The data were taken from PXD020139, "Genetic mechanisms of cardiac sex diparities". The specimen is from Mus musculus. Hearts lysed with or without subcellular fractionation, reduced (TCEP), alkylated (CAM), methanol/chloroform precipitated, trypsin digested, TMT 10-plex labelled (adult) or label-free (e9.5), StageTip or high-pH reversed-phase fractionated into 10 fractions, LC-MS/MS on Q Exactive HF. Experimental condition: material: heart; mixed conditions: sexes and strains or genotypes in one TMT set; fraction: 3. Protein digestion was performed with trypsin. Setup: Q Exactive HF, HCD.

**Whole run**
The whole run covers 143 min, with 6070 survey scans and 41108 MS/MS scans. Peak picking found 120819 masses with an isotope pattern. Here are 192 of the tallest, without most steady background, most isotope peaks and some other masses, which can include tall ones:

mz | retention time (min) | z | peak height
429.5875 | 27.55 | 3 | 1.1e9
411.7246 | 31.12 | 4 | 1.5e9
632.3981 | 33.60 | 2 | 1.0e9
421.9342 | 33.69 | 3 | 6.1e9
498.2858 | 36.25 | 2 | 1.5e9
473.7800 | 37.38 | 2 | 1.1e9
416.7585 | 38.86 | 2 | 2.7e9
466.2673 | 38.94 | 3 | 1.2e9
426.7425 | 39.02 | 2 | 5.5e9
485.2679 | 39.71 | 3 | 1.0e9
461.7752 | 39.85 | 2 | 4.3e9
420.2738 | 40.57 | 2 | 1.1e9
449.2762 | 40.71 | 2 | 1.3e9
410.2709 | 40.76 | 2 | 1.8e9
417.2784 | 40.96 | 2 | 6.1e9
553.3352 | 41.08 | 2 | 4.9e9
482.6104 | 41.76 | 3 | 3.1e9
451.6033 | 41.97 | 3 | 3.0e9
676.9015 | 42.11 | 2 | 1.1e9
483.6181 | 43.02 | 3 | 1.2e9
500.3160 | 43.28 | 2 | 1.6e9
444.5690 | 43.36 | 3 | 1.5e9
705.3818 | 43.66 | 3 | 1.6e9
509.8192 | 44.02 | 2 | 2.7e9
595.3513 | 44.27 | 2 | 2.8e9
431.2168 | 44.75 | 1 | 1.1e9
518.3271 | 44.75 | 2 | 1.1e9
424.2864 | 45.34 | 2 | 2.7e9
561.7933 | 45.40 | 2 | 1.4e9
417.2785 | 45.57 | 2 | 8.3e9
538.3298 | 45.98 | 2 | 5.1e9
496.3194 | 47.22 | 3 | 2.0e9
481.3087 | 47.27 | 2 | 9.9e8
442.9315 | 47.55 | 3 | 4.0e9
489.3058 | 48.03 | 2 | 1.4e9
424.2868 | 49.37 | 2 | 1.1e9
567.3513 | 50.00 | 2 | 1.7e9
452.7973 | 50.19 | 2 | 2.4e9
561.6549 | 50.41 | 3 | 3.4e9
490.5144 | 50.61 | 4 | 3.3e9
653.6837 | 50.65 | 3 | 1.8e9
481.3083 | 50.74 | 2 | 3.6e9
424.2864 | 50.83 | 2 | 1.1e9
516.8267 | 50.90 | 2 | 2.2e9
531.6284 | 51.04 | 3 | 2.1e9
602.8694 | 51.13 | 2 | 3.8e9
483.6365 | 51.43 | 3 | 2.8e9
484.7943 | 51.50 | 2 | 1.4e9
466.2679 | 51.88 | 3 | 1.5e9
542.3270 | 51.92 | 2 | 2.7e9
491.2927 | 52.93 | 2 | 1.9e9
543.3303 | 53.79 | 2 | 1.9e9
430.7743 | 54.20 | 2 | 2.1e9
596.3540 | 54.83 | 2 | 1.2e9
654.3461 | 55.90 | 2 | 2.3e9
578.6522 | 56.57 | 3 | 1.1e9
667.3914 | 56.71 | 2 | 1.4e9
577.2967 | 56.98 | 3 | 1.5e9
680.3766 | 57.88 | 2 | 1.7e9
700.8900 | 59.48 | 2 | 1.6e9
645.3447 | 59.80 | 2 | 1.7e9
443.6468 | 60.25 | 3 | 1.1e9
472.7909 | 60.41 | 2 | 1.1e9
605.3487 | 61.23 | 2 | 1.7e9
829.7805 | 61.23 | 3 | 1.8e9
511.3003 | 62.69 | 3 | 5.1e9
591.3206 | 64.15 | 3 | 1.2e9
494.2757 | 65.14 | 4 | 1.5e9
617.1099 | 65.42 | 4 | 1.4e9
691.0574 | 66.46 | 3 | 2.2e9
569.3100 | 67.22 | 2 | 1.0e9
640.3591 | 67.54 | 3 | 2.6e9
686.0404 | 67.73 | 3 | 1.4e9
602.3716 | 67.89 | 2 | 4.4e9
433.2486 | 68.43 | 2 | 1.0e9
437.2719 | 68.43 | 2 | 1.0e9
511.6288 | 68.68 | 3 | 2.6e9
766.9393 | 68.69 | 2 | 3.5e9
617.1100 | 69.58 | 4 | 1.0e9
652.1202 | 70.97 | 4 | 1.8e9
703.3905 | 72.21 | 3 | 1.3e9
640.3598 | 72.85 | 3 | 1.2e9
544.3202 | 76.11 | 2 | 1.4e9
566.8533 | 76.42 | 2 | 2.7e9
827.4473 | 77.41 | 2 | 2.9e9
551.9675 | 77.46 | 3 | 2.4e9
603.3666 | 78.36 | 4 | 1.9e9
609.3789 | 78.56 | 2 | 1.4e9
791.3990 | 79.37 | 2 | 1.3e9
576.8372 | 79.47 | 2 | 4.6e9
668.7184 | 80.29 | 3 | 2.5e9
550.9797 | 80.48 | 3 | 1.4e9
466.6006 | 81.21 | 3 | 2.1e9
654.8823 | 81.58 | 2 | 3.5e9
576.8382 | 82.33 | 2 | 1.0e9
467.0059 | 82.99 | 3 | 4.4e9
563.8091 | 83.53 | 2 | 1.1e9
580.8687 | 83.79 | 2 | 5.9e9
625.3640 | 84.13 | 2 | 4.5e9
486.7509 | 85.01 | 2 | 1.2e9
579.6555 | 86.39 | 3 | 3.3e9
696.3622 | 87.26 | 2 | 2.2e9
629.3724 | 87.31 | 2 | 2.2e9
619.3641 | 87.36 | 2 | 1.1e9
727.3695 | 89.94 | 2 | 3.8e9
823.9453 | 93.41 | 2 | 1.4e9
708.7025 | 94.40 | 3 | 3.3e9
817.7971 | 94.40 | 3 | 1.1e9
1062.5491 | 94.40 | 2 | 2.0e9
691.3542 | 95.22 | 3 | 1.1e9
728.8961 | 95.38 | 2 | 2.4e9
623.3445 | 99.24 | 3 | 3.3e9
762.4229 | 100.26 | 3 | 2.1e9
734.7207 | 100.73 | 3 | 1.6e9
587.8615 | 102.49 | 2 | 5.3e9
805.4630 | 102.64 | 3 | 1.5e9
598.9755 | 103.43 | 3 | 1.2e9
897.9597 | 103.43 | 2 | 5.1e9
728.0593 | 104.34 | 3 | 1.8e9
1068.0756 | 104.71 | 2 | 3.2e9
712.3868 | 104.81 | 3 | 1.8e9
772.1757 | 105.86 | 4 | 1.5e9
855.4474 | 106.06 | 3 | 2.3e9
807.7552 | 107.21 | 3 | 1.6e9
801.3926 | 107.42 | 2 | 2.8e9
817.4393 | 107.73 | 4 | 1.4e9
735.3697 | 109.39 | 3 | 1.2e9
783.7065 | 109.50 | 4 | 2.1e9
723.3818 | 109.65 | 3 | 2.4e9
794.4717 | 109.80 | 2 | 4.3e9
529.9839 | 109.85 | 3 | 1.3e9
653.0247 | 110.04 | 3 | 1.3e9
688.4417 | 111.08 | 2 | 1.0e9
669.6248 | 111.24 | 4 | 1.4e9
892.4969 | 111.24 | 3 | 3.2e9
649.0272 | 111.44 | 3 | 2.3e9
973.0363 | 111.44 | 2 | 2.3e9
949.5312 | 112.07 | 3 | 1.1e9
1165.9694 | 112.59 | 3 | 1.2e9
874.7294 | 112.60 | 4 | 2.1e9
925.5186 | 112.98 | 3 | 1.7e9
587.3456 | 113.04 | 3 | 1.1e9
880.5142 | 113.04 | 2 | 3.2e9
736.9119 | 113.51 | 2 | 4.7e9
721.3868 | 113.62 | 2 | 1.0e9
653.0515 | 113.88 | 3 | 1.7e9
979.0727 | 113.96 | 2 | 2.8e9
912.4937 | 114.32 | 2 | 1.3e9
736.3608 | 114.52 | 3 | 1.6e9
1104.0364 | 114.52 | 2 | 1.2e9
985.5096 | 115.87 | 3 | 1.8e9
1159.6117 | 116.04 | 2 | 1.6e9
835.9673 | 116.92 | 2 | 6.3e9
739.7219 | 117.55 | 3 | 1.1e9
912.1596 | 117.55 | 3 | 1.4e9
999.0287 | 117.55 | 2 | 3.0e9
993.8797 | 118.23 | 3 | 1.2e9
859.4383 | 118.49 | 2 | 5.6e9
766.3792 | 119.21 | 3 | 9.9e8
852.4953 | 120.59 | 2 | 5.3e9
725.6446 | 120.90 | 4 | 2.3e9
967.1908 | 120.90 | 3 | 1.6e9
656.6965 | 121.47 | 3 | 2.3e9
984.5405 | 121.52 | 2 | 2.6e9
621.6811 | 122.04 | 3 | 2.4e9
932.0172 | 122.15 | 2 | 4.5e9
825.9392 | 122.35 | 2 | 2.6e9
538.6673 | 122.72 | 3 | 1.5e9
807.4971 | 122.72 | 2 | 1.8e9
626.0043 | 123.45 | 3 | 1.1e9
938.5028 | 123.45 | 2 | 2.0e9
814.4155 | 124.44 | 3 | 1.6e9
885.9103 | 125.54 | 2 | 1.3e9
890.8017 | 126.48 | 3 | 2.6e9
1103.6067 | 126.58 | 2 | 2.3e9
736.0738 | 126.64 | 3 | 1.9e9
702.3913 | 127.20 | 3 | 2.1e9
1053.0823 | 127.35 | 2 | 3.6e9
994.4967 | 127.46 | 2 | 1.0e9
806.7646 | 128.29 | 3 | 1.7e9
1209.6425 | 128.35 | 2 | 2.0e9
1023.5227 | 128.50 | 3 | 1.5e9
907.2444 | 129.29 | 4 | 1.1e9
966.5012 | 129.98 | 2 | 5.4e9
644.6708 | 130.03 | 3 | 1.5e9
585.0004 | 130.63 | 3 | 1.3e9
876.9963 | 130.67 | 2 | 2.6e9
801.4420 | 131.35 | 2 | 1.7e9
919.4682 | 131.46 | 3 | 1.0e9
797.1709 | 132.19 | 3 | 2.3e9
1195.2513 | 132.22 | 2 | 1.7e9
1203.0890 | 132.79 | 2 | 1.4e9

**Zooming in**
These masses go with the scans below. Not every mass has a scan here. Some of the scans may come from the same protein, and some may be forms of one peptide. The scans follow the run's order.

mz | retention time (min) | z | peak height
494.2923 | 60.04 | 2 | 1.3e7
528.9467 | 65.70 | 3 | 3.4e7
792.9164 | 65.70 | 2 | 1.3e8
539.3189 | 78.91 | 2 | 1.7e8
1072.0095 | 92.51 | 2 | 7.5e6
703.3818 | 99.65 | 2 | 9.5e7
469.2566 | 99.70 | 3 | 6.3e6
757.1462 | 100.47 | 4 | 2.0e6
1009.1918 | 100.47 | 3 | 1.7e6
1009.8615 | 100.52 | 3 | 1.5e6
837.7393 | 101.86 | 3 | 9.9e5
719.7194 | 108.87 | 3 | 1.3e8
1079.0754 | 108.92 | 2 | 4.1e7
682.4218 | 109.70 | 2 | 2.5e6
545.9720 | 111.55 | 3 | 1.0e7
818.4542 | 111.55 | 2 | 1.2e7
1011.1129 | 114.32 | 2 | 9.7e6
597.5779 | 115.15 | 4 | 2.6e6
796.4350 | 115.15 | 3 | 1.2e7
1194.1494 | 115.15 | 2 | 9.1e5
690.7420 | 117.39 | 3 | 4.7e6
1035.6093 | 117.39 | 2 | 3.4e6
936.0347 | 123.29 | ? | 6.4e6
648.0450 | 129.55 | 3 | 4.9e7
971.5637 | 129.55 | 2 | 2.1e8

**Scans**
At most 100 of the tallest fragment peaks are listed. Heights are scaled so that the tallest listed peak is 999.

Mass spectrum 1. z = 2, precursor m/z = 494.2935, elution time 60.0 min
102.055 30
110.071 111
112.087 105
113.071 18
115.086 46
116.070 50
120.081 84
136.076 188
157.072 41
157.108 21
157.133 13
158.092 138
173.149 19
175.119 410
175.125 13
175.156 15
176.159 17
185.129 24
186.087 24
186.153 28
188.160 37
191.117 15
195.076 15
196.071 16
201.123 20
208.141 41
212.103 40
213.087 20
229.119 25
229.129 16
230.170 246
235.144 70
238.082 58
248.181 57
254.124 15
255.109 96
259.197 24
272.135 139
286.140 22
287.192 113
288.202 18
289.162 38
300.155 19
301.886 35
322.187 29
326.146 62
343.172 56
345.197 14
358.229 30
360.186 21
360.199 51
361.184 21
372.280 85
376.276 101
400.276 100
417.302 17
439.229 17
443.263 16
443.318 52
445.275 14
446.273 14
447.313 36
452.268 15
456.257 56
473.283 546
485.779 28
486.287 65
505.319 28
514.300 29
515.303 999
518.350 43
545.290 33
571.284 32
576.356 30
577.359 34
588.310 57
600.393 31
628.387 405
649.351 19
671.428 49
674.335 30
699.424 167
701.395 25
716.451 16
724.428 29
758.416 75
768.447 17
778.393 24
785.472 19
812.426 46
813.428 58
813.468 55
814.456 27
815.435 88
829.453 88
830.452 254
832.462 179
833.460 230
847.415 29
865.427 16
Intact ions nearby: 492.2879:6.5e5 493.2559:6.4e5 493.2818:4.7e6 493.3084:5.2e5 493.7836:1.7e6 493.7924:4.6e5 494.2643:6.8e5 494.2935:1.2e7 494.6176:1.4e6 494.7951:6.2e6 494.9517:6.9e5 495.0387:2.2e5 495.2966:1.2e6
Matched peaks: y1 +R at 175.119 | y2 +N at 289.162 | y3 +A at 360.199 | y4 +L at 473.283 | y5 +D at 588.310 | y6 +I at 701.395 | b1 +[TMT6plex]-G at 287.192 | b2 +I at 400.276 | b3 +D at 515.303 | b4 +L at 628.387 | b5 +A at 699.424 | b6 +N at 813.468 | y1-H2O at 157.108 | y1-NH3 at 158.092 | y2-NH3 at 272.135 | y3-NH3 at 343.172 | y4-NH3 at 456.257 | y5-NH3 at 571.284 | a1 at 259.197 | a2 at 372.280 | a4 at 600.393 | a5 at 671.428 | a6 at 785.472 | prec-NH3^2 at 485.779 | int LA-CO at 157.133 | int LA at 185.129 | int AN at 186.087 | int ID-CO at 201.123 | int ID at 229.119 | int DLA at 300.155 | immonium R-NH3 at 112.087 | intact tag at 230.170
Peptide matches:
  [TMT6plex]-GIDLANR 99%
Likely also present: [TMT6plex]-QQYESVAAK[TMT6plex] (3+, m/z 494.62): y1 at 376.276 | y2 at 447.313 | b2 at 486.287 | y3 at 518.350 | b3 at 649.351 | b4 at 778.393 | b5 at 865.427

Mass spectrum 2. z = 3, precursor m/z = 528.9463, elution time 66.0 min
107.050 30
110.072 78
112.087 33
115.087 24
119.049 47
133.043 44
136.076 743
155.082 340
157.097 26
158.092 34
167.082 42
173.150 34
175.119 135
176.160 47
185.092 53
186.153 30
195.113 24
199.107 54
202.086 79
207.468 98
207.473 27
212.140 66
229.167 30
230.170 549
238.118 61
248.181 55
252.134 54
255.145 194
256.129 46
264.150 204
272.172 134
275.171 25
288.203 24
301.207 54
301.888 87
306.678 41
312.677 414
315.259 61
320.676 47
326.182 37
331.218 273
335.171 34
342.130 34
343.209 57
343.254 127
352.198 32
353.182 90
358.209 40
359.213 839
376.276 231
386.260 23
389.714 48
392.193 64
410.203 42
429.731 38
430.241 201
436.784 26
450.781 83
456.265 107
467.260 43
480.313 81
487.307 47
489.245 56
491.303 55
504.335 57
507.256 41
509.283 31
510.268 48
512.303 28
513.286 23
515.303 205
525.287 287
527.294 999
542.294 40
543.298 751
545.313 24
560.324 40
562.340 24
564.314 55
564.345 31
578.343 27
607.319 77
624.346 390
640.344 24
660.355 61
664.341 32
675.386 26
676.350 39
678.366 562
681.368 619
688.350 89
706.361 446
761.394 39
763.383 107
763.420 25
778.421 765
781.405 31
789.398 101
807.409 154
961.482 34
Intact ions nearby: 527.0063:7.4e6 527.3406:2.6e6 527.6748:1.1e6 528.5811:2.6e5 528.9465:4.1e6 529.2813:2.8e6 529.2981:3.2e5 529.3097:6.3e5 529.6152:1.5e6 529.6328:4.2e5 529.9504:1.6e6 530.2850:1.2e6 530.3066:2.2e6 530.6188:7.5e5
Matched peaks: y1 +R at 175.119 | y2 +P at 272.172 | y3 +A at 343.209 | y4 +S at 430.241 | y5 +P at 527.294 | y5^2 at 264.150 | y6 +P at 624.346 | y6^2 at 312.677 | y7 +G at 681.368 | y8 +P at 778.421 | y8^2 at 389.714 | b1 +[TMT6plex]-E at 359.213 | b2 +P at 456.265 | b3 +S at 543.298 | b4 +Y at 706.361 | b5 +T at 807.409 | b7 +PG at 961.482 | y1-NH3 at 158.092 | y2-NH3 at 255.145 | y3-NH3 at 326.182 | y5-H2O at 509.283 | y5-NH3 at 510.268 | y6-NH3 at 607.319 | y7-NH3 at 664.341 | y8-NH3 at 761.394 | b3-H2O at 525.287 | b4-H2O at 688.350 | b5-H2O at 789.398 | a1 at 331.218 | a3 at 515.303 | a4 at 678.366 | int PG at 155.082 | int PS-CO at 157.097 | int PS-H2O at 167.082 | int PS at 185.092 | int PP at 195.113 | int TP at 199.107 | int TPG-H2O at 238.118 | int PGP at 252.134 | int TPG at 256.129 | int TPGP at 353.182 | int PGPPSA at 507.256 | immonium R-NH3 at 112.087 | immonium Y at 136.076 | intact tag at 230.170
Peptide matches:
  [TMT6plex]-EPSYTPGPPSAPR 99%

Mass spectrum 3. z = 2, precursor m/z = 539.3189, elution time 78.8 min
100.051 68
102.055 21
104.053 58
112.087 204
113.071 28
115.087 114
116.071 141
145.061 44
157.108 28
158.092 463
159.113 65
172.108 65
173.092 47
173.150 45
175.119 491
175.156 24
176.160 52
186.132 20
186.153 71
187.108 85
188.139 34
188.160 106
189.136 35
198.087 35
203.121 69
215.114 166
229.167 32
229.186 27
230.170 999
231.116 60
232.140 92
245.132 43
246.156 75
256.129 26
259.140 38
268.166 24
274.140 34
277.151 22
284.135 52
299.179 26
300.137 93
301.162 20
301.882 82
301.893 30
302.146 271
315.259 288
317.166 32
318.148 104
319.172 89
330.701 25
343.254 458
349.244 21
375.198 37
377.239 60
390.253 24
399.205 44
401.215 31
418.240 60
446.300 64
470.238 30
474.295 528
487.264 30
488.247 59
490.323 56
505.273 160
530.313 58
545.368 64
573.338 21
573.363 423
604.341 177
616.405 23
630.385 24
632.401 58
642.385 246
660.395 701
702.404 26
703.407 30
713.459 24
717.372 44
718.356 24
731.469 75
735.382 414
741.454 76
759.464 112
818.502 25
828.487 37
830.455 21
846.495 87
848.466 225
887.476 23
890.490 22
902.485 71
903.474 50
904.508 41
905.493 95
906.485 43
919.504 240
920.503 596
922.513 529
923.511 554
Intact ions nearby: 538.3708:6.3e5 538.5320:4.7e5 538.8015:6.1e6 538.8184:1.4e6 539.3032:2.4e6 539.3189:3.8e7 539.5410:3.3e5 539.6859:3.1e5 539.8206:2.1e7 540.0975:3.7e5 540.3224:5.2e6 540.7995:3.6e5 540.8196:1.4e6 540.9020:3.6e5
Matched peaks: y1 +R at 175.119 | y2 +G at 232.140 | y3 +S at 319.172 | y4 +V at 418.240 | y5 +S at 505.273 | y6 +V at 604.341 | y7 +M at 735.382 | b1 +[TMT6plex]-L at 343.254 | b2 +M at 474.295 | b3 +V at 573.363 | b4 +S at 660.395 | b5 +V at 759.464 | b6 +S at 846.495 | y1-H2O at 157.108 | y1-NH3 at 158.092 | y2-NH3 at 215.114 | y3-H2O at 301.162 | y3-NH3 at 302.146 | y4-NH3 at 401.215 | y5-H2O at 487.264 | y5-NH3 at 488.247 | y7-H2O at 717.372 | y7-NH3 at 718.356 | b4-H2O at 642.385 | b5-H2O at 741.454 | b6-H2O at 828.487 | a1 at 315.259 | a2 at 446.300 | a3 at 545.368 | a4 at 632.401 | a5 at 731.469 | a6 at 818.502 | prec-H2O^2 at 530.313 | int SG at 145.061 | int VS-CO at 159.113 | int VS at 187.108 | int MV-CO at 203.121 | int MV at 231.116 | int SVS-H2O at 256.129 | int SVS at 274.140 | int MVS-H2O at 300.137 | int MVS at 318.148 | immonium M at 104.053 | immonium R-NH3 at 112.087 | intact tag at 230.170
Peptide matches:
  [TMT6plex]-LMVSVSGR 99%

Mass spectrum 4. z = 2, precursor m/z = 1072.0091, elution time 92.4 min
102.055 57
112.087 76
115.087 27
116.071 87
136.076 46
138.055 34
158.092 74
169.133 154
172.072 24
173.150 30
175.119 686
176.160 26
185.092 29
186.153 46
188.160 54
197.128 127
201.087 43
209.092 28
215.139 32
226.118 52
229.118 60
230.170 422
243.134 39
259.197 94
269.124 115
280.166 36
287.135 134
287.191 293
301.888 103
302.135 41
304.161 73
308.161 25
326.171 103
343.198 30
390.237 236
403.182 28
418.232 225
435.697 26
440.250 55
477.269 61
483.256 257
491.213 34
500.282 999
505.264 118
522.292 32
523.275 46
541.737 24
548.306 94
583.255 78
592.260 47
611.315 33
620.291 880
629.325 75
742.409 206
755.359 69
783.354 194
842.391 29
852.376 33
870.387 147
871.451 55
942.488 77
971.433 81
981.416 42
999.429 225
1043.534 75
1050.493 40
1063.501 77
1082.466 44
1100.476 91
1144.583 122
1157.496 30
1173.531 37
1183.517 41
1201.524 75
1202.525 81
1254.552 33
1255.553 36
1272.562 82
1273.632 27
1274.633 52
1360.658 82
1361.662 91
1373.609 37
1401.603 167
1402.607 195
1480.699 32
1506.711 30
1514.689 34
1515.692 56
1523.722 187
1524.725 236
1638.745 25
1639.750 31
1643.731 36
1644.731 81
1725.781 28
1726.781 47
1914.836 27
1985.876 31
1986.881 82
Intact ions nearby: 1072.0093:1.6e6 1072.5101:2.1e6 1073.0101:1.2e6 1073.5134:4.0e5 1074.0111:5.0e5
Matched peaks: y1 +R at 175.119 | y2 +E at 304.161 | y4 +PV at 500.282 | y5 +E at 629.325 | y6 +I at 742.409 | y7 +E at 871.451 | y8 +A at 942.488 | y9 +T at 1043.534 | y10 +T at 1144.583 | y11 +E at 1273.632 | y12 +S at 1360.658 | y13 +Y at 1523.722 | y14 +D at 1638.745 | y15 +S at 1725.781 | b1 +[TMT6plex]-G at 287.191 | b2 +M at 418.232 | b3 +S at 505.264 | b4 +D at 620.291 | b5 +Y at 783.354 | b6 +S at 870.387 | b7 +E at 999.429 | b8 +T at 1100.476 | b9 +T at 1201.524 | b10 +A at 1272.562 | b11 +E at 1401.603 | b12 +I at 1514.689 | b13 +E at 1643.731 | y1-NH3 at 158.092 | y2-NH3 at 287.135 | y4-NH3 at 483.256 | y5-H2O at 611.315 | b6-H2O at 852.376 | b7-H2O at 981.416 | b8-H2O at 1082.466 | b9-H2O at 1183.517 | b10-H2O at 1254.552 | a1 at 259.197 | a2 at 390.237 | a3 at 477.269 | a5 at 755.359 | a6 at 842.391 | a7 at 971.433 | a9 at 1173.531 | a11 at 1373.609 | prec-NH3^2 at 1063.501 | int PV-CO at 169.133 | int PV at 197.128 | int AE at 201.087 | int EI-CO at 215.139 | int VE at 229.118 | int EI at 243.134 | int TAE at 302.135 | int EPV-H2O at 308.161 | int EPV at 326.171 | int ETTA at 403.182 | immonium E at 102.055 | immonium R-NH3 at 112.087 | immonium Y at 136.076 | intact tag at 230.170 | b9 iso1 at 1202.525 | b10-H2O iso1 at 1255.553 | y12 iso1 at 1361.662 | b11 iso1 at 1402.607 | b12 iso1 at 1515.692 | y13 iso1 at 1524.725 | y14 iso1 at 1639.750 | y15 iso1 at 1726.781
Peptide matches:
  [TMT6plex]-GMSDYSETTAEIEPVER 99%

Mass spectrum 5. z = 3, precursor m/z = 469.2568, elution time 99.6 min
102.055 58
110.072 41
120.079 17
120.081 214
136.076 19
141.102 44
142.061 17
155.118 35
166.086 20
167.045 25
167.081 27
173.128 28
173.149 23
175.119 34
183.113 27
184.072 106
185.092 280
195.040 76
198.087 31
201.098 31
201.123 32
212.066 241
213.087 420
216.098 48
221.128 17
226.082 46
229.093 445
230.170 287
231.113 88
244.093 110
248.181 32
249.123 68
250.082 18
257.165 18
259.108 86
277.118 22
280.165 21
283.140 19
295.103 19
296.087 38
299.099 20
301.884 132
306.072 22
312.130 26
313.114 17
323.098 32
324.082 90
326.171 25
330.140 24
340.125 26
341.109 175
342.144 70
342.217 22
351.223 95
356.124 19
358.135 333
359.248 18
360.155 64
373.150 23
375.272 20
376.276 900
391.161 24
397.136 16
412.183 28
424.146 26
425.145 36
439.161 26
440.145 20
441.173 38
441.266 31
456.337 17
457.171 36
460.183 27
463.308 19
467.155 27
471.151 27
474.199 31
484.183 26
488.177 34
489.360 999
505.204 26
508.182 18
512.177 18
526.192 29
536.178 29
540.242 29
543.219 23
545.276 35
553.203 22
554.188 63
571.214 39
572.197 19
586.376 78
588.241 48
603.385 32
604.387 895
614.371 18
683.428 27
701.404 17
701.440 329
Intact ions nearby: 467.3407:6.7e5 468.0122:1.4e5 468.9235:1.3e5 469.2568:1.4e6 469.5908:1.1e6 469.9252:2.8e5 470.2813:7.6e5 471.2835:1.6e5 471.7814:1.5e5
Matched peaks: y1 +K[TMT6plex] at 376.276 | y2 +L at 489.360 | y3 +D at 604.387 | y4 +P at 701.440 | y4^2 at 351.223 | b2 +NN at 229.093 | b3 +E at 358.135 | b4 +F at 505.204 | y1-NH3 at 359.248 | y3-H2O at 586.376 | y4-H2O at 683.428 | y4-H2O^2 at 342.217 | b2-NH3 at 212.066 | b3-H2O at 340.125 | b3-NH3 at 341.109 | b4-NH3 at 488.177 | b5-H2O at 588.241 | a2 at 201.098 | a3 at 330.140 | int TV-CO at 173.128 | int TV-H2O at 183.113 | int PD-CO at 185.092 | int TV at 201.123 | int PD at 213.087 | int NE-CO at 216.098 | int FT-CO at 221.128 | int NE-H2O at 226.082 | int FT-H2O at 231.113 | int NE at 244.093 | int FT at 249.123 | int EF-H2O at 259.108 | int EF at 277.118 | int PDL at 326.171 | int NEF-H2O at 373.150 | int NEF at 391.161 | immonium E at 102.055 | immonium F at 120.081 | intact tag at 230.170
Peptide matches:
  NNEFTVPDLK[TMT6plex] 99%

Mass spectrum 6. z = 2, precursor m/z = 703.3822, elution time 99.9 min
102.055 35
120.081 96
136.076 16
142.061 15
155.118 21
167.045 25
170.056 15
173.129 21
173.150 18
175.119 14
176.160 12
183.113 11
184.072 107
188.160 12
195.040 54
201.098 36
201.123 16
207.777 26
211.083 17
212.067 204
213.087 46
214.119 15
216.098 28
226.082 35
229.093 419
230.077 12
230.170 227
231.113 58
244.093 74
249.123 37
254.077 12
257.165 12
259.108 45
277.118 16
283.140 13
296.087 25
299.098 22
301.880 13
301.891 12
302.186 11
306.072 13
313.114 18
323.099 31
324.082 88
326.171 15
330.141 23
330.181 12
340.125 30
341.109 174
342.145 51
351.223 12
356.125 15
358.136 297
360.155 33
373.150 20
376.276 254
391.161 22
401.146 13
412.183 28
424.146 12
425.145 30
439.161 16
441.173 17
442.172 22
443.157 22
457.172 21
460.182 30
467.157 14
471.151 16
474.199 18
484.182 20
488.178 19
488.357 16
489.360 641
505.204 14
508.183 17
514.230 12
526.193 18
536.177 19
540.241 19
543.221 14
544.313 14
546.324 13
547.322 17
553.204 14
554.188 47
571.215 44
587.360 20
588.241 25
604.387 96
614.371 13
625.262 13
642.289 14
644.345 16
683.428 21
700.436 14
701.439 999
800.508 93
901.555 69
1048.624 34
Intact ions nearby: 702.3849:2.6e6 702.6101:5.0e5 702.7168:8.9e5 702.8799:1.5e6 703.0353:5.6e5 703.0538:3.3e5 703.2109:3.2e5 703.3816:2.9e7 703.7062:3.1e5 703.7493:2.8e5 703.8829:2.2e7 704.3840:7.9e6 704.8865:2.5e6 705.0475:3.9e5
The same neutral mass as scan 5, at another charge and at about the same time. The peaks in common include that scan's b2, b3, b4, y1, y2, y3 and y4.
Matched peaks: y1 +K[TMT6plex] at 376.276 | y2 +L at 489.360 | y3 +D at 604.387 | y4 +P at 701.439 | y5 +V at 800.508 | y6 +T at 901.555 | y7 +F at 1048.624 | b2 +NN at 229.093 | b3 +E at 358.136 | b4 +F at 505.204 | y3-NH3 at 587.360 | y4-H2O at 683.428 | b2-H2O at 211.083 | b2-NH3 at 212.067 | b3-H2O at 340.125 | b3-NH3 at 341.109 | b4-NH3 at 488.178 | b5-H2O at 588.241 | a2 at 201.098 | a3 at 330.141 | int TV-CO at 173.129 | int TV-H2O at 183.113 | int TV at 201.123 | int PD at 213.087 | int NE-CO at 216.098 | int NE-H2O at 226.082 | int FT-H2O at 231.113 | int NE at 244.093 | int FT at 249.123 | int EF-H2O at 259.108 | int EF at 277.118 | int PDL at 326.171 | int NEF-H2O at 373.150 | int NEF at 391.161 | immonium E at 102.055 | immonium F at 120.081 | intact tag at 230.170
Peptide matches:
  NNEFTVPDLK[TMT6plex] 99%

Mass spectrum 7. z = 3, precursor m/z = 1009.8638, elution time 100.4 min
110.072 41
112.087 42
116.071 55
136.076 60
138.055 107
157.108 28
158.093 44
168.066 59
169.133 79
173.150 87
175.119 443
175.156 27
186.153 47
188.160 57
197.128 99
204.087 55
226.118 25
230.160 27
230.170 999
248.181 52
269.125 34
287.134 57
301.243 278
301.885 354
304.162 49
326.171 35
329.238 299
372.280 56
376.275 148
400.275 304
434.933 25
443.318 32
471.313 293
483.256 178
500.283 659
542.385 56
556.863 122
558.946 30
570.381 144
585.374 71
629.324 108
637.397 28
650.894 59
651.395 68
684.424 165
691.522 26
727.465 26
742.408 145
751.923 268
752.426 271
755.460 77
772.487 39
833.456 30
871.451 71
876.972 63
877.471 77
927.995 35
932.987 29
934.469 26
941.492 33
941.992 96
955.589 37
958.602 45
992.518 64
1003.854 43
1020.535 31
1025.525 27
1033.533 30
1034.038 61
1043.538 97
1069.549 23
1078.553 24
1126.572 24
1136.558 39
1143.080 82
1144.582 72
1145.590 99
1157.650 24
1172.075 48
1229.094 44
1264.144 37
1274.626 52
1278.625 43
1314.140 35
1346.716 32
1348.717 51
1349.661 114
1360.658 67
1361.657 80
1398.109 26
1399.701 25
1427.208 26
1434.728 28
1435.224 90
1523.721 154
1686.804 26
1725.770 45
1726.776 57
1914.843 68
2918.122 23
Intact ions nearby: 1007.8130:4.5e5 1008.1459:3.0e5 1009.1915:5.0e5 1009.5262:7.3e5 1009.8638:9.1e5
Matched peaks: y1 +R at 175.119 | y2 +E at 304.162 | y4 +PV at 500.283 | y5 +E at 629.324 | y6 +I at 742.408 | y7 +E at 871.451 | y9 +TA at 1043.538 | y10 +T at 1144.582 | y12 +SE at 1360.658 | y13 +Y at 1523.721 | y15 +SD at 1725.770 | b1 +[TMT6plex]-V at 329.238 | b2 +A at 400.275 | b3 +A at 471.313 | b4 +V at 570.381 | b5 +N at 684.424 | b6 +A at 755.460 | b7^2 +K[TMT6plex] at 556.863 | b8^2 +G at 585.374 | b9^2 +M at 650.894 | b11^2 +SD at 751.923 | b12^2 +Y at 833.456 | b13^2 +S at 876.972 | b14^2 +E at 941.492 | y1-H2O at 157.108 | y1-NH3 at 158.093 | y2-NH3 at 287.134 | y4-NH3 at 483.256 | y9-H2O at 1025.525 | y10-H2O at 1126.572 | b14-NH3^2 at 932.987 | b16-H2O^2 at 1033.533 | b17-NH3^2 at 1069.549 | a1 at 301.243 | a2 at 372.280 | a3 at 443.318 | a4 at 542.385 | a6 at 727.465 | int PV-CO at 169.133 | int PV at 197.128 | int EPV at 326.171 | immonium R-NH3 at 112.087 | immonium Y at 136.076 | intact tag at 230.170 | b9^2 iso1 at 651.395 | b11^2 iso1 at 752.426 | b13^2 iso1 at 877.471 | b14^2 iso1 at 941.992 | b16-H2O^2 iso1 at 1034.038 | y10 iso1 at 1145.590 | y12 iso1 at 1361.657 | y15 iso1 at 1726.776
Peptide matches:
  [TMT6plex]-VAAVNAK[TMT6plex]GMSDYSETTAEIEPVER picked at isotope +2 99%

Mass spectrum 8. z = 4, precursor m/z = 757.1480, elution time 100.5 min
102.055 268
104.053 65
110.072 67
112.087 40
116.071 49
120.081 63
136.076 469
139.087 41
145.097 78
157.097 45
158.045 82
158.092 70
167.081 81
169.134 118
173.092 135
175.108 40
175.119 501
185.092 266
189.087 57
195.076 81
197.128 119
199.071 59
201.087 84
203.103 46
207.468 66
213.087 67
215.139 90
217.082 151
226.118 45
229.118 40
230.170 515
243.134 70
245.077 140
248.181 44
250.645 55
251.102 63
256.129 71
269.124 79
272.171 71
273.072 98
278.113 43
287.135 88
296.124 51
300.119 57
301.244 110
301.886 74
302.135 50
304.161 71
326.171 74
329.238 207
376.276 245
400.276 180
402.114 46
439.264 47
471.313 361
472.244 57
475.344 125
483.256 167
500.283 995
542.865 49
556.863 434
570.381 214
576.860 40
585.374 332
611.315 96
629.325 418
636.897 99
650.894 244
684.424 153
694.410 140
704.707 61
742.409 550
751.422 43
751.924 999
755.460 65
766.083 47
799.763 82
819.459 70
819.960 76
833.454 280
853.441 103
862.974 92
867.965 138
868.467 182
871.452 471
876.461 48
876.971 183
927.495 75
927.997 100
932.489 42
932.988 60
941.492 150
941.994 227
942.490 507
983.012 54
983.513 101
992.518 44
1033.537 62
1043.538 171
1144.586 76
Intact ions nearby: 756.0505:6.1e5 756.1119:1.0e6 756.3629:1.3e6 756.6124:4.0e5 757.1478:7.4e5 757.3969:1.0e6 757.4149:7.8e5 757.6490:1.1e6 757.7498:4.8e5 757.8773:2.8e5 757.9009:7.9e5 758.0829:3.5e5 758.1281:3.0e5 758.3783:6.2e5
Relative to scan 4, this peptide measures about 882.56 Da heavier. Recurring here: that scan's y2, y4, y5, y6, y7, y8, y9 and y10.
Matched peaks: y1 +R at 175.119 | y2 +E at 304.161 | y4 +PV at 500.283 | y4^2 at 250.645 | y5 +E at 629.325 | y6 +I at 742.409 | y7 +E at 871.452 | y8 +A at 942.490 | y9 +T at 1043.538 | y10 +T at 1144.586 | b1 +[TMT6plex]-V at 329.238 | b2 +A at 400.276 | b3 +A at 471.313 | b4 +V at 570.381 | b5 +N at 684.424 | b6 +A at 755.460 | b7^2 +K[TMT6plex] at 556.863 | b8^2 +G at 585.374 | b9^2 +M at 650.894 | b10^2 +S at 694.410 | b11^2 +D at 751.924 | b12^2 +Y at 833.454 | b13^2 +S at 876.971 | b14^2 +E at 941.492 | y1-NH3 at 158.092 | y2-NH3 at 287.135 | y4-NH3 at 483.256 | y5-H2O at 611.315 | y7-H2O at 853.441 | b8-NH3^2 at 576.860 | b13-H2O^2 at 867.965 | b14-H2O^2 at 932.489 | b14-NH3^2 at 932.988 | b15-H2O^2 at 983.012 | b16-H2O^2 at 1033.537 | a1 at 301.244 | int TA-CO at 145.097 | int PV-CO at 169.134 | int TA at 173.092 | int TT-CO at 175.108 | int TT-H2O at 185.092 | int SE-CO at 189.087 | int PV at 197.128 | int SE-H2O at 199.071 | int AE at 201.087 | int TT at 203.103 | int EI-CO at 215.139 | int SE at 217.082 | int VE at 229.118 | int EI at 243.134 | int YS at 251.102 | int TAE at 302.135 | int EPV at 326.171 | immonium E at 102.055 | immonium M at 104.053 | immonium R-NH3 at 112.087 | immonium Y at 136.076 | intact tag at 230.170 | b13-H2O^2 iso1 at 868.467 | b14^2 iso1 at 941.994 | b15-H2O^2 iso1 at 983.513
Peptide matches:
  [TMT6plex]-VAAVNAK[TMT6plex]GMSDYSETTAEIEPVER 99%

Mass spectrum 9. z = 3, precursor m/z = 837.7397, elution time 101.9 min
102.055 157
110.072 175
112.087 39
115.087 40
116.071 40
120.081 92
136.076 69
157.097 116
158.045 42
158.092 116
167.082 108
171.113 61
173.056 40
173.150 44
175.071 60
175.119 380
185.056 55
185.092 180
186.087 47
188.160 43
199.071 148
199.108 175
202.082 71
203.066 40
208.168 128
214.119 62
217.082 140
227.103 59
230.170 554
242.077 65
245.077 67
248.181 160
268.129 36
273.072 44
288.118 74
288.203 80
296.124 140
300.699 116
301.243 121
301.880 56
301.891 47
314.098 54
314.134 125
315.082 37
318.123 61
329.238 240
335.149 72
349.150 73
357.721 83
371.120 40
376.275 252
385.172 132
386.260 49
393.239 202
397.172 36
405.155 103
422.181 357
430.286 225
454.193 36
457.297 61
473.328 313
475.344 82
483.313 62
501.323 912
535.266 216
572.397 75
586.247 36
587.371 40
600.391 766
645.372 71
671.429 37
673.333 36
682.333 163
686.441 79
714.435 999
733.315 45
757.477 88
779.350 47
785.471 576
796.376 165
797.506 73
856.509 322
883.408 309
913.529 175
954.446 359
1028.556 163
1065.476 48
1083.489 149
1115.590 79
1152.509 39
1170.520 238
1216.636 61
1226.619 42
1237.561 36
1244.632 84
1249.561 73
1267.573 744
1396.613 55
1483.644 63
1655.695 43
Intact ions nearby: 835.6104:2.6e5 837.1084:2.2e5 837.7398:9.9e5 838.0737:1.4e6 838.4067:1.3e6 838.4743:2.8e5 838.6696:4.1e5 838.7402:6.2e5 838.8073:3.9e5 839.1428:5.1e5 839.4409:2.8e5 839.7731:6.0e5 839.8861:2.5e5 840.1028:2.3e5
Matched peaks: y1 +R at 175.119 | y2 +C[Carbamidomethyl] at 335.149 | y3 +S at 422.181 | y4 +I at 535.266 | y5 +F at 682.333 | y6 +N at 796.376 | y7 +S at 883.408 | y8 +A at 954.446 | y9 +E at 1083.489 | y10 +S at 1170.520 | y11 +P at 1267.573 | y12 +E at 1396.613 | y13 +S at 1483.644 | y15 +GN[Deamidated] at 1655.695 | b1 +[TMT6plex]-V at 329.238 | b2 +T at 430.286 | b3 +A at 501.323 | b4 +V at 600.391 | b5 +N at 714.435 | b6 +A at 785.471 | b7 +A at 856.509 | b8 +G at 913.529 | b9 +N[Deamidated] at 1028.556 | b10 +S at 1115.590 | b11 +E at 1244.632 | y1-NH3 at 158.092 | y2-NH3 at 318.123 | y3-NH3 at 405.155 | y6-NH3 at 779.350 | y9-H2O at 1065.476 | y10-H2O at 1152.509 | y11-H2O at 1249.561 | y13-H2O^2 at 733.315 | b3-H2O at 483.313 | b11-H2O at 1226.619 | a1 at 301.243 | a3 at 473.328 | a4 at 572.397 | a5 at 686.441 | a6 at 757.477 | a11 at 1216.636 | int PS-CO at 157.097 | int PS-H2O at 167.082 | int AV at 171.113 | int GN[Deamidated] at 173.056 | int N[Deamidated]S-CO at 175.071 | int N[Deamidated]S-H2O at 185.056 | int PS at 185.092 | int NA at 186.087 | int SE-H2O at 199.071 | int EP-CO at 199.108 | int SN at 202.082 | int N[Deamidated]S at 203.066 | int VN at 214.119 | int SE at 217.082 | int EP at 227.103 | int SEA at 288.118 | int SEP-H2O at 296.124 | int SEP at 314.134 | int SNF at 349.150 | int PSEA at 385.172 | int PSEASN at 586.247 | immonium E at 102.055 | immonium R-NH3 at 112.087 | immonium F at 120.081 | intact tag at 230.170
Peptide matches:
  [TMT6plex]-VTAVNAAGN[Deamidated]SEPSEASNFISC[Carbamidomethyl]R 99%

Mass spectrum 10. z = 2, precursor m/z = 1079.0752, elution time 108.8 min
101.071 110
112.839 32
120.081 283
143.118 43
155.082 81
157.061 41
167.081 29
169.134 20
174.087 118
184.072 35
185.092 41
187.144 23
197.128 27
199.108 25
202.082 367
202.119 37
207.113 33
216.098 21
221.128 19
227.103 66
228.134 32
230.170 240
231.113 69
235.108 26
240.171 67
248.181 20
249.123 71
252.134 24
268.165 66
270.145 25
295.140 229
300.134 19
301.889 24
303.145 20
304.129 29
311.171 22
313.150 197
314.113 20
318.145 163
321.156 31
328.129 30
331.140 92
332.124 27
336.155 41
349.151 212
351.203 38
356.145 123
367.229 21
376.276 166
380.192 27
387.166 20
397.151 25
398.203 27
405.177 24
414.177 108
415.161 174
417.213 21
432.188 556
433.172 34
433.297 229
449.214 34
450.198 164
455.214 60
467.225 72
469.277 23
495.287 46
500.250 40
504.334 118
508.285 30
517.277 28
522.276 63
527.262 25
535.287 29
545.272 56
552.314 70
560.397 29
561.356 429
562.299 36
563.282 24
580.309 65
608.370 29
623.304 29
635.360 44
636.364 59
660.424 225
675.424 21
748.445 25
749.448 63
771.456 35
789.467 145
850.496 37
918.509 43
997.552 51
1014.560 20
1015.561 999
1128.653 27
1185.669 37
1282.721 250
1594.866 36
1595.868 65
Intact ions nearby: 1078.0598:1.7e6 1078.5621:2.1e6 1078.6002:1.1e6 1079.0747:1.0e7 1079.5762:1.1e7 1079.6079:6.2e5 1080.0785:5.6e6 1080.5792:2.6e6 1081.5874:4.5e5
Matched peaks: y1 +K[TMT6plex] at 376.276 | y2 +G at 433.297 | y3 +A at 504.334 | y4 +G at 561.356 | y5 +V at 660.424 | y6 +E at 789.467 | y7 +E at 918.509 | y8 +P at 1015.561 | y9 +I at 1128.653 | y10 +G at 1185.669 | y11 +P at 1282.721 | y14 +PSQ at 1594.866 | b2 +NS at 202.082 | b3 +F at 349.151 | b4 +T at 450.198 | b5 +I at 563.282 | y6-H2O at 771.456 | y8-H2O at 997.552 | b2-H2O at 184.072 | b3-H2O at 331.140 | b3-NH3 at 332.124 | b4-H2O at 432.188 | b4-NH3 at 433.172 | b5-H2O at 545.272 | a2 at 174.087 | a3 at 321.156 | a5 at 535.287 | int PG at 155.082 | int PS-H2O at 167.081 | int PS at 185.092 | int PE-CO at 199.108 | int SF-CO at 207.113 | int SQ at 216.098 | int FT-CO at 221.128 | int PE at 227.103 | int VGA at 228.134 | int FT-H2O at 231.113 | int SF at 235.108 | int FT at 249.123 | int PGI at 268.165 | int PSQ-H2O at 295.140 | int PSQ at 313.150 | int SFT-H2O at 318.145 | int SFT at 336.155 | int PEE at 356.145 | int PEEV at 455.214 | int PSQPG at 467.225 | int PSQPGI at 580.309 | int PGIPEE at 623.304 | immonium Q at 101.071 | immonium F at 120.081 | intact tag at 230.170 | y14 iso1 at 1595.868
Peptide matches:
  NSFTIPSQPGIPEEVGAGK[TMT6plex] 99%

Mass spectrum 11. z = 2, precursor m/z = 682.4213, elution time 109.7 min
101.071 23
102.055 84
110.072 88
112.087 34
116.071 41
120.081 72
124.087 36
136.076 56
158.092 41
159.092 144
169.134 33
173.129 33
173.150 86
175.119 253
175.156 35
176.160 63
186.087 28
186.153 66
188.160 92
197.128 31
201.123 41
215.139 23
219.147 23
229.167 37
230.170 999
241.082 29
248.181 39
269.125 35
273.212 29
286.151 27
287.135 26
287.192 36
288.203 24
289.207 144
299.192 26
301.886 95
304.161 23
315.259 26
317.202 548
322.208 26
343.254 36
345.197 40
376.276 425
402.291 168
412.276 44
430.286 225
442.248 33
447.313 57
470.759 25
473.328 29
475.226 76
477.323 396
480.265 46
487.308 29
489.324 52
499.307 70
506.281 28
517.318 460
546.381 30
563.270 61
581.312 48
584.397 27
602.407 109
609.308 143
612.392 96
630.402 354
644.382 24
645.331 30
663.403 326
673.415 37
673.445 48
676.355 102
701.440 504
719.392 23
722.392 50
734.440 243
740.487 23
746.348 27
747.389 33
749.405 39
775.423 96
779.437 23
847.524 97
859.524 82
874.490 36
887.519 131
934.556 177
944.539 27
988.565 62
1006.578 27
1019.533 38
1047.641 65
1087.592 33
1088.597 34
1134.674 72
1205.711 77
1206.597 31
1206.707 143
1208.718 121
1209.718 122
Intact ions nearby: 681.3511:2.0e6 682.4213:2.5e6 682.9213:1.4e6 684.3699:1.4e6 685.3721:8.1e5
Matched peaks: y1 +K[TMT6plex] at 376.276 | y2 +T at 477.323 | y3 +W at 663.403 | y4 +A at 734.440 | y5 +L at 847.524 | y6 +S at 934.556 | y7 +I at 1047.641 | b1 +[TMT6plex]-S at 317.202 | b2 +I at 430.286 | b3 +S at 517.318 | b4 +L at 630.402 | b5 +A at 701.440 | b6 +W at 887.519 | b7 +T at 988.565 | b2-H2O at 412.276 | b3-H2O at 499.307 | b4-H2O at 612.392 | a1 at 289.207 | a2 at 402.291 | a3 at 489.324 | a4 at 602.407 | a5 at 673.445 | a6 at 859.524 | prec-H2O^2 at 673.415 | int IS-CO at 173.129 | int IS at 201.123 | immonium W at 159.092 | intact tag at 230.170
Peptide matches:
  [TMT6plex]-SISLAWTK[TMT6plex] 99%

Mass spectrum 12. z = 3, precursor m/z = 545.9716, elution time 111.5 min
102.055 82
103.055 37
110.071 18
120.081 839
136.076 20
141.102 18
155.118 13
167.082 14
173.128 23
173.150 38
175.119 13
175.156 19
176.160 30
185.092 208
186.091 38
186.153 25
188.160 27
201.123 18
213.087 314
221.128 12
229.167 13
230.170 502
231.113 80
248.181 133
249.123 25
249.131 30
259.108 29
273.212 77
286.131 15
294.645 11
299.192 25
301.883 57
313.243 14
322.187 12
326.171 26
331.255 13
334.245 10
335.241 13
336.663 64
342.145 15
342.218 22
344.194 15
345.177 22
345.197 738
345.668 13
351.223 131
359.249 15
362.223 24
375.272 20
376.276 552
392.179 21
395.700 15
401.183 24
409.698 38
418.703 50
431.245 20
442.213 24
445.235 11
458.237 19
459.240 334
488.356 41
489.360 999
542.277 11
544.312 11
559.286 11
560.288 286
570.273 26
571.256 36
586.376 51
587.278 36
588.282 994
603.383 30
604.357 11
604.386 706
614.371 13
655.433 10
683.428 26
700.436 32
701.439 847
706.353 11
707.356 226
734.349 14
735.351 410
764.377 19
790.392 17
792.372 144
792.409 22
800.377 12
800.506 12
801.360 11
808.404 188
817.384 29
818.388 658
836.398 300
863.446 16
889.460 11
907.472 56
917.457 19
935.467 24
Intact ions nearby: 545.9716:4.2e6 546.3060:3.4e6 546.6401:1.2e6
Relative to scan 6, this peptide measures about 230.14 Da heavier. Recurring here: that scan's y1, y2, y3, y4 and y5. Moved by the same mass: scan 6's b2 to 459.240, b3 to 588.282, b4 to 735.351.
Matched peaks: y1 +K[TMT6plex] at 376.276 | y2 +L at 489.360 | y3 +D at 604.386 | y4 +P at 701.439 | y4^2 at 351.223 | y5 +V at 800.506 | b1 +[TMT6plex]-N[Deamidated] at 345.197 | b2 +N at 459.240 | b3 +E at 588.282 | b4 +F at 735.351 | b5 +T at 836.398 | b6 +V at 935.467 | y1-NH3 at 359.249 | y3-H2O at 586.376 | y4-H2O at 683.428 | y4-H2O^2 at 342.218 | b2-NH3 at 442.213 | b3-H2O at 570.273 | b3-NH3 at 571.256 | b5-H2O at 818.388 | b6-H2O at 917.457 | a2 at 431.245 | a3 at 560.288 | a4 at 707.356 | a5 at 808.404 | a6 at 907.472 | int TV-CO at 173.128 | int PD-CO at 185.092 | int TV at 201.123 | int PD at 213.087 | int FT-CO at 221.128 | int FT-H2O at 231.113 | int FT at 249.123 | int PDL at 326.171 | immonium E at 102.055 | immonium F at 120.081 | intact tag at 230.170
Peptide matches:
  [TMT6plex]-N[Deamidated]NEFTVPDLK[TMT6plex] 98%

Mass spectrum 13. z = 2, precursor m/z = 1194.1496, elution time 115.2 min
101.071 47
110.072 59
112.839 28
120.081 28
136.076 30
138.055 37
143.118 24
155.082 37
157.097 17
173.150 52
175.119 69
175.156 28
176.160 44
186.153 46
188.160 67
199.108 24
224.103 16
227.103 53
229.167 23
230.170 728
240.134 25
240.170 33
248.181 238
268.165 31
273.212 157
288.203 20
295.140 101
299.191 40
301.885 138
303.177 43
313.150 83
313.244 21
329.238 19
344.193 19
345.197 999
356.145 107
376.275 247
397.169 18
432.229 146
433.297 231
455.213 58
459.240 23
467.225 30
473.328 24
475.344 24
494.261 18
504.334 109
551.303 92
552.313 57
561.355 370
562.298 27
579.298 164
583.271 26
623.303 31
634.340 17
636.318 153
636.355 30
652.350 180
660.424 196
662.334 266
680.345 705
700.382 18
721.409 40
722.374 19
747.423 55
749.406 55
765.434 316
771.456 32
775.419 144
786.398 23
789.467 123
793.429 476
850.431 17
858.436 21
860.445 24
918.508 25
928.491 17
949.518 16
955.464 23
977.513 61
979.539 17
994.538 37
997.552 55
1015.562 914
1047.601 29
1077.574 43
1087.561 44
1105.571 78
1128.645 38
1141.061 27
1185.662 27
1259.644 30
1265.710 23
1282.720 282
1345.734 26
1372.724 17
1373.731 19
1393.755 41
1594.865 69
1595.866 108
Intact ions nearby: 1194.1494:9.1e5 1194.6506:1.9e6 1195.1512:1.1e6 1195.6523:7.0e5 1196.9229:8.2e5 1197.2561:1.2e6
Relative to scan 10, this peptide measures about 230.15 Da heavier. Shared peaks include scan 10's y5, y6, y7, y8, y9, y10, y11 and y14. Moved by the same mass: that scan's b2 to 432.229, b3 to 579.298, b4 to 680.345, b5 to 793.429.
Matched peaks: y1 +K[TMT6plex] at 376.275 | y2 +G at 433.297 | y3 +A at 504.334 | y4 +G at 561.355 | y5 +V at 660.424 | y6 +E at 789.467 | y7 +E at 918.508 | y8 +P at 1015.562 | y9 +I at 1128.645 | y10 +G at 1185.662 | y11 +P at 1282.720 | y13^2 +SQ at 749.406 | y14 +P at 1594.865 | b1 +[TMT6plex]-N[Deamidated] at 345.197 | b2 +S at 432.229 | b3 +F at 579.298 | b4 +T at 680.345 | b5 +I at 793.429 | b7 +PS at 977.513 | b8 +Q at 1105.571 | b10 +PG at 1259.644 | b11 +I at 1372.724 | y6-H2O at 771.456 | y8-H2O at 997.552 | y12-NH3 at 1393.755 | b4-H2O at 662.334 | b5-H2O at 775.419 | b8-H2O at 1087.561 | a3 at 551.303 | a4 at 652.350 | a5 at 765.434 | a7 at 949.518 | a8 at 1077.574 | int PG at 155.082 | int VG at 157.097 | int PE-CO at 199.108 | int PE at 227.103 | int PGI at 268.165 | int PSQ-H2O at 295.140 | int PSQ at 313.150 | int PEE at 356.145 | int PEEV at 455.213 | int PSQPG at 467.225 | int PGIPE at 494.261 | int PEEVGA at 583.271 | int PGIPEE at 623.303 | immonium Q at 101.071 | immonium F at 120.081 | intact tag at 230.170 | b11 iso1 at 1373.731 | y14 iso1 at 1595.866
Peptide matches:
  [TMT6plex]-N[Deamidated]SFTIPSQPGIPEEVGAGK[TMT6plex] 99%

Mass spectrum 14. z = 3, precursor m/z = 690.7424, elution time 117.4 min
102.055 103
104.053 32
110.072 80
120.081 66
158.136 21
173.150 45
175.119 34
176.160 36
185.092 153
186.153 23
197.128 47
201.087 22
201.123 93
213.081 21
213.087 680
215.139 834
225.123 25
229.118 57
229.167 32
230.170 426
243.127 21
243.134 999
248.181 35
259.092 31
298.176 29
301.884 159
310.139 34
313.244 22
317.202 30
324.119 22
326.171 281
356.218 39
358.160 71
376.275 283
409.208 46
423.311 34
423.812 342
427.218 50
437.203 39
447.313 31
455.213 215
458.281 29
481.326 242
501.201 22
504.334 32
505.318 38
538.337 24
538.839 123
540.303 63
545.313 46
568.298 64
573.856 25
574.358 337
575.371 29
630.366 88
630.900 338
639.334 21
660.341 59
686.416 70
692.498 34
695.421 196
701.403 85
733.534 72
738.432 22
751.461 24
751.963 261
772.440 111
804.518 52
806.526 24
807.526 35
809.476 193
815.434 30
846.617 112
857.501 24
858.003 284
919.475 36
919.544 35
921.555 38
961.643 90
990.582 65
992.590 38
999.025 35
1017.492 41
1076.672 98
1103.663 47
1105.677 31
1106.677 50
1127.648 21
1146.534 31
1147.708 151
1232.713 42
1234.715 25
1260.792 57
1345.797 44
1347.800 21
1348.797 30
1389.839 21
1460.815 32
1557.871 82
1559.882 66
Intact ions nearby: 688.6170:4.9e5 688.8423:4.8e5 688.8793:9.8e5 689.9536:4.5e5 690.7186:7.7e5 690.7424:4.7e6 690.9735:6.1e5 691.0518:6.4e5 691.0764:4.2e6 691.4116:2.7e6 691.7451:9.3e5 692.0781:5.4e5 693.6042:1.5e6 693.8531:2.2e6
Matched peaks: y1 +K[TMT6plex] at 376.275 | y2 +K[TMT6plex] at 733.534 | y3 +L at 846.617 | y3^2 at 423.812 | y4 +D at 961.643 | y4^2 at 481.326 | y5 +D at 1076.672 | y5^2 at 538.839 | y6 +A at 1147.708 | y6^2 at 574.358 | y7 +L at 1260.792 | y7^2 at 630.900 | y8 +E at 1389.839 | y8^2 at 695.421 | y9^2 +L at 751.963 | y10^2 +D at 809.476 | y11^2 +P at 858.003 | b2 +LE at 243.134 | b3 +I at 356.218 | b5 +PD at 568.298 | y8-H2O^2 at 686.416 | b2-H2O at 225.123 | a2 at 215.139 | a5 at 540.303 | int PD-CO at 185.092 | int DL-CO at 201.123 | int PD at 213.087 | int DL at 229.118 | int IPD at 326.171 | int DLE at 358.160 | int EIPD at 455.213 | int PDLELA at 639.334 | int DDLK[TMT6plex] at 701.403 | immonium E at 102.055 | intact tag at 230.170
Peptide matches:
  LEIPDLELADDLK[TMT6plex]K[TMT6plex] 99%

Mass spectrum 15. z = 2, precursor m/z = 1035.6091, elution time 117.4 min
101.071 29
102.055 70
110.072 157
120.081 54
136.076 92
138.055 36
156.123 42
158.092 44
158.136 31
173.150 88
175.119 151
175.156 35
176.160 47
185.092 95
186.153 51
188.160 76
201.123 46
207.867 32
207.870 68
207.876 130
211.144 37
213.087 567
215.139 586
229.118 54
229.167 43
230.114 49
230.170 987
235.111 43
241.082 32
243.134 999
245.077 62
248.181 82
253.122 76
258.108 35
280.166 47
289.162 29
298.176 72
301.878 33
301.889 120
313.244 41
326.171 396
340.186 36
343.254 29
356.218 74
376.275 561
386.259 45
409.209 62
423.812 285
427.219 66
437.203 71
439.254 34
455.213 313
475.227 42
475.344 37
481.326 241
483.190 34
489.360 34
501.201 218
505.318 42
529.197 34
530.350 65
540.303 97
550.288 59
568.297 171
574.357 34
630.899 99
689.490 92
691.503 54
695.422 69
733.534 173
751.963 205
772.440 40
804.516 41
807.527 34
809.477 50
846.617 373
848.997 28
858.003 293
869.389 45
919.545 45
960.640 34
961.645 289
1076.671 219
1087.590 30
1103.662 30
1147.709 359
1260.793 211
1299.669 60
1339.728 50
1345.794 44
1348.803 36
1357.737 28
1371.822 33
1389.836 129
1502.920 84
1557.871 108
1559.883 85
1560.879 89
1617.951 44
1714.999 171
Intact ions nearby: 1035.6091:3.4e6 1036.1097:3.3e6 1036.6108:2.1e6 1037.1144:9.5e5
The same neutral mass as scan 14, at another charge and at about the same time. Recurring here: that scan's y6, y7, y7^2, y8, y8^2, y9^2, y10^2 and y11^2.
Matched peaks: y1 +K[TMT6plex] at 376.275 | y2 +K[TMT6plex] at 733.534 | y3 +L at 846.617 | y4 +D at 961.645 | y5 +D at 1076.671 | y6 +A at 1147.709 | y7 +L at 1260.793 | y7^2 at 630.899 | y8 +E at 1389.836 | y8^2 at 695.422 | y9 +L at 1502.920 | y9^2 at 751.963 | y10 +D at 1617.951 | y10^2 at 809.477 | y11 +P at 1714.999 | y11^2 at 858.003 | b2 +LE at 243.134 | b3 +I at 356.218 | b5 +PD at 568.297 | y8-H2O at 1371.822 | y11-H2O^2 at 848.997 | b5-H2O at 550.288 | a2 at 215.139 | a5 at 540.303 | int PD-CO at 185.092 | int DL-CO at 201.123 | int IP at 211.144 | int PD at 213.087 | int DL at 229.118 | int IPD at 326.171 | int EIP at 340.186 | int IPDL at 439.254 | int EIPD at 455.213 | immonium E at 102.055 | intact tag at 230.170
Peptide matches:
  LEIPDLELADDLK[TMT6plex]K[TMT6plex] 99%

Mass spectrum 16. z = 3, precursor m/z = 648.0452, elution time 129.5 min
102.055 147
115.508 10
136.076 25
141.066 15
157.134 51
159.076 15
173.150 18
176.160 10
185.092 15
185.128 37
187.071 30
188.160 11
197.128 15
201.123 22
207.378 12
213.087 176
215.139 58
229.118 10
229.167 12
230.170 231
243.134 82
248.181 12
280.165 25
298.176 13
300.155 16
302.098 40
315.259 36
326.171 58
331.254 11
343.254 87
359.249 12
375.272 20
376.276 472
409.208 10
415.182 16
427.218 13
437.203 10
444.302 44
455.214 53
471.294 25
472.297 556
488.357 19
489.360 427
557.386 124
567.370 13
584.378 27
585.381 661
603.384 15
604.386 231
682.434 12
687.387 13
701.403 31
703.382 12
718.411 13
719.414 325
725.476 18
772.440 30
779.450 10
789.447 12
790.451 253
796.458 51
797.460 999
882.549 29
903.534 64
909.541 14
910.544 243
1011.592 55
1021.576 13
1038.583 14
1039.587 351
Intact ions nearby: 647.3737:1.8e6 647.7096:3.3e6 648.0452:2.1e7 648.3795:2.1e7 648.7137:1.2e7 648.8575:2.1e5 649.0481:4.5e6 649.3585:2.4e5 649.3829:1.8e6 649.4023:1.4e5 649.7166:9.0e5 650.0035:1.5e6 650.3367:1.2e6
Matched peaks: y1 +K[TMT6plex] at 376.276 | y2 +L at 489.360 | y3 +D at 604.386 | y4 +D at 719.414 | y5 +A at 790.451 | y6 +L at 903.534 | b1 +[TMT6plex]-L at 343.254 | b2 +E at 472.297 | b3 +I at 585.381 | b4 +P at 682.434 | b5 +D at 797.460 | b6 +L at 910.544 | b7 +E at 1039.587 | y1-NH3 at 359.249 | y4-H2O at 701.403 | y5-H2O at 772.440 | b3-H2O at 567.370 | b5-H2O at 779.450 | b7-H2O at 1021.576 | a1 at 315.259 | a2 at 444.302 | a3 at 557.386 | a6 at 882.549 | a7 at 1011.592 | int LA-CO at 157.134 | int AD-CO at 159.076 | int PD-CO at 185.092 | int LA at 185.128 | int AD at 187.071 | int DL-CO at 201.123 | int PD at 213.087 | int EI-CO at 215.139 | int DL at 229.118 | int EI at 243.134 | int LAD at 300.155 | int ADD at 302.098 | int IPD at 326.171 | int LADD at 415.182 | int EIPD at 455.214 | immonium E at 102.055 | intact tag at 230.170
Peptide matches:
  [TMT6plex]-LEIPDLELADDLK[TMT6plex] 99%

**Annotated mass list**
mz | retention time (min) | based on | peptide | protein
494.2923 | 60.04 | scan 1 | [TMT6plex]-GIDLANR | Ttn
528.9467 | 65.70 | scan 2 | [TMT6plex]-EPSYTPGPPSAPR | Ttn
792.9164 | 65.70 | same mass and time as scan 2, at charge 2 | [TMT6plex]-EPSYTPGPPSAPR | Ttn
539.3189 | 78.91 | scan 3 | [TMT6plex]-LMVSVSGR | Ttn
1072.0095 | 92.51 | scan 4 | [TMT6plex]-GMSDYSETTAEIEPVER | Ttn
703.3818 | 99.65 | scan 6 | NNEFTVPDLK[TMT6plex] | Ttn
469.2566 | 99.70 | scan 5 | NNEFTVPDLK[TMT6plex] | Ttn
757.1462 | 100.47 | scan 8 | [TMT6plex]-VAAVNAK[TMT6plex]GMSDYSETTAEIEPVER | Ttn
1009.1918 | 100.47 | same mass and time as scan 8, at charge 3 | [TMT6plex]-VAAVNAK[TMT6plex]GMSDYSETTAEIEPVER | Ttn
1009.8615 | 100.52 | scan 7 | [TMT6plex]-VAAVNAK[TMT6plex]GMSDYSETTAEIEPVER picked at isotope +2 | Ttn
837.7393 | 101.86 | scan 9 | [TMT6plex]-VTAVNAAGN[Deamidated]SEPSEASNFISC[Carbamidomethyl]R | Ttn
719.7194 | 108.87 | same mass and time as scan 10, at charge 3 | NSFTIPSQPGIPEEVGAGK[TMT6plex] | Ttn
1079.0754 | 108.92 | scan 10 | NSFTIPSQPGIPEEVGAGK[TMT6plex] | Ttn
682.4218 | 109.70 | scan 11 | [TMT6plex]-SISLAWTK[TMT6plex] | Ttn
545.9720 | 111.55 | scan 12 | [TMT6plex]-N[Deamidated]NEFTVPDLK[TMT6plex] | Ttn
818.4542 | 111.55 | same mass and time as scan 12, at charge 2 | [TMT6plex]-N[Deamidated]NEFTVPDLK[TMT6plex] | Ttn
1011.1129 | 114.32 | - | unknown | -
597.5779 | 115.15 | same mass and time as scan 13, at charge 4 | [TMT6plex]-N[Deamidated]SFTIPSQPGIPEEVGAGK[TMT6plex] | Ttn
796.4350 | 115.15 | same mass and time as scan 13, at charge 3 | [TMT6plex]-N[Deamidated]SFTIPSQPGIPEEVGAGK[TMT6plex] | Ttn
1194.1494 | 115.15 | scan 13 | [TMT6plex]-N[Deamidated]SFTIPSQPGIPEEVGAGK[TMT6plex] | Ttn
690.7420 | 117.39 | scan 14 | LEIPDLELADDLK[TMT6plex]K[TMT6plex] | Ttn
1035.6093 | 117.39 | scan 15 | LEIPDLELADDLK[TMT6plex]K[TMT6plex] | Ttn
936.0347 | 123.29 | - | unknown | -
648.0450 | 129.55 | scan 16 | [TMT6plex]-LEIPDLELADDLK[TMT6plex] | Ttn
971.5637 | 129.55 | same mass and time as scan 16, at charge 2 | [TMT6plex]-LEIPDLELADDLK[TMT6plex] | Ttn

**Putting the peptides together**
- Scans 1, 2, 3, 4, 5, 6, 7, 8, 9, 10, 11, 12, 13, 14, 15 and 16: 11 peptides of Titin (Ttn, A2ASS6). These scans cover residues 31024-31042, 31104-31138, 31146-31153, 31188-31197, 31206-31243, 31255-31262 and 31273-31279 of its 35213 residues.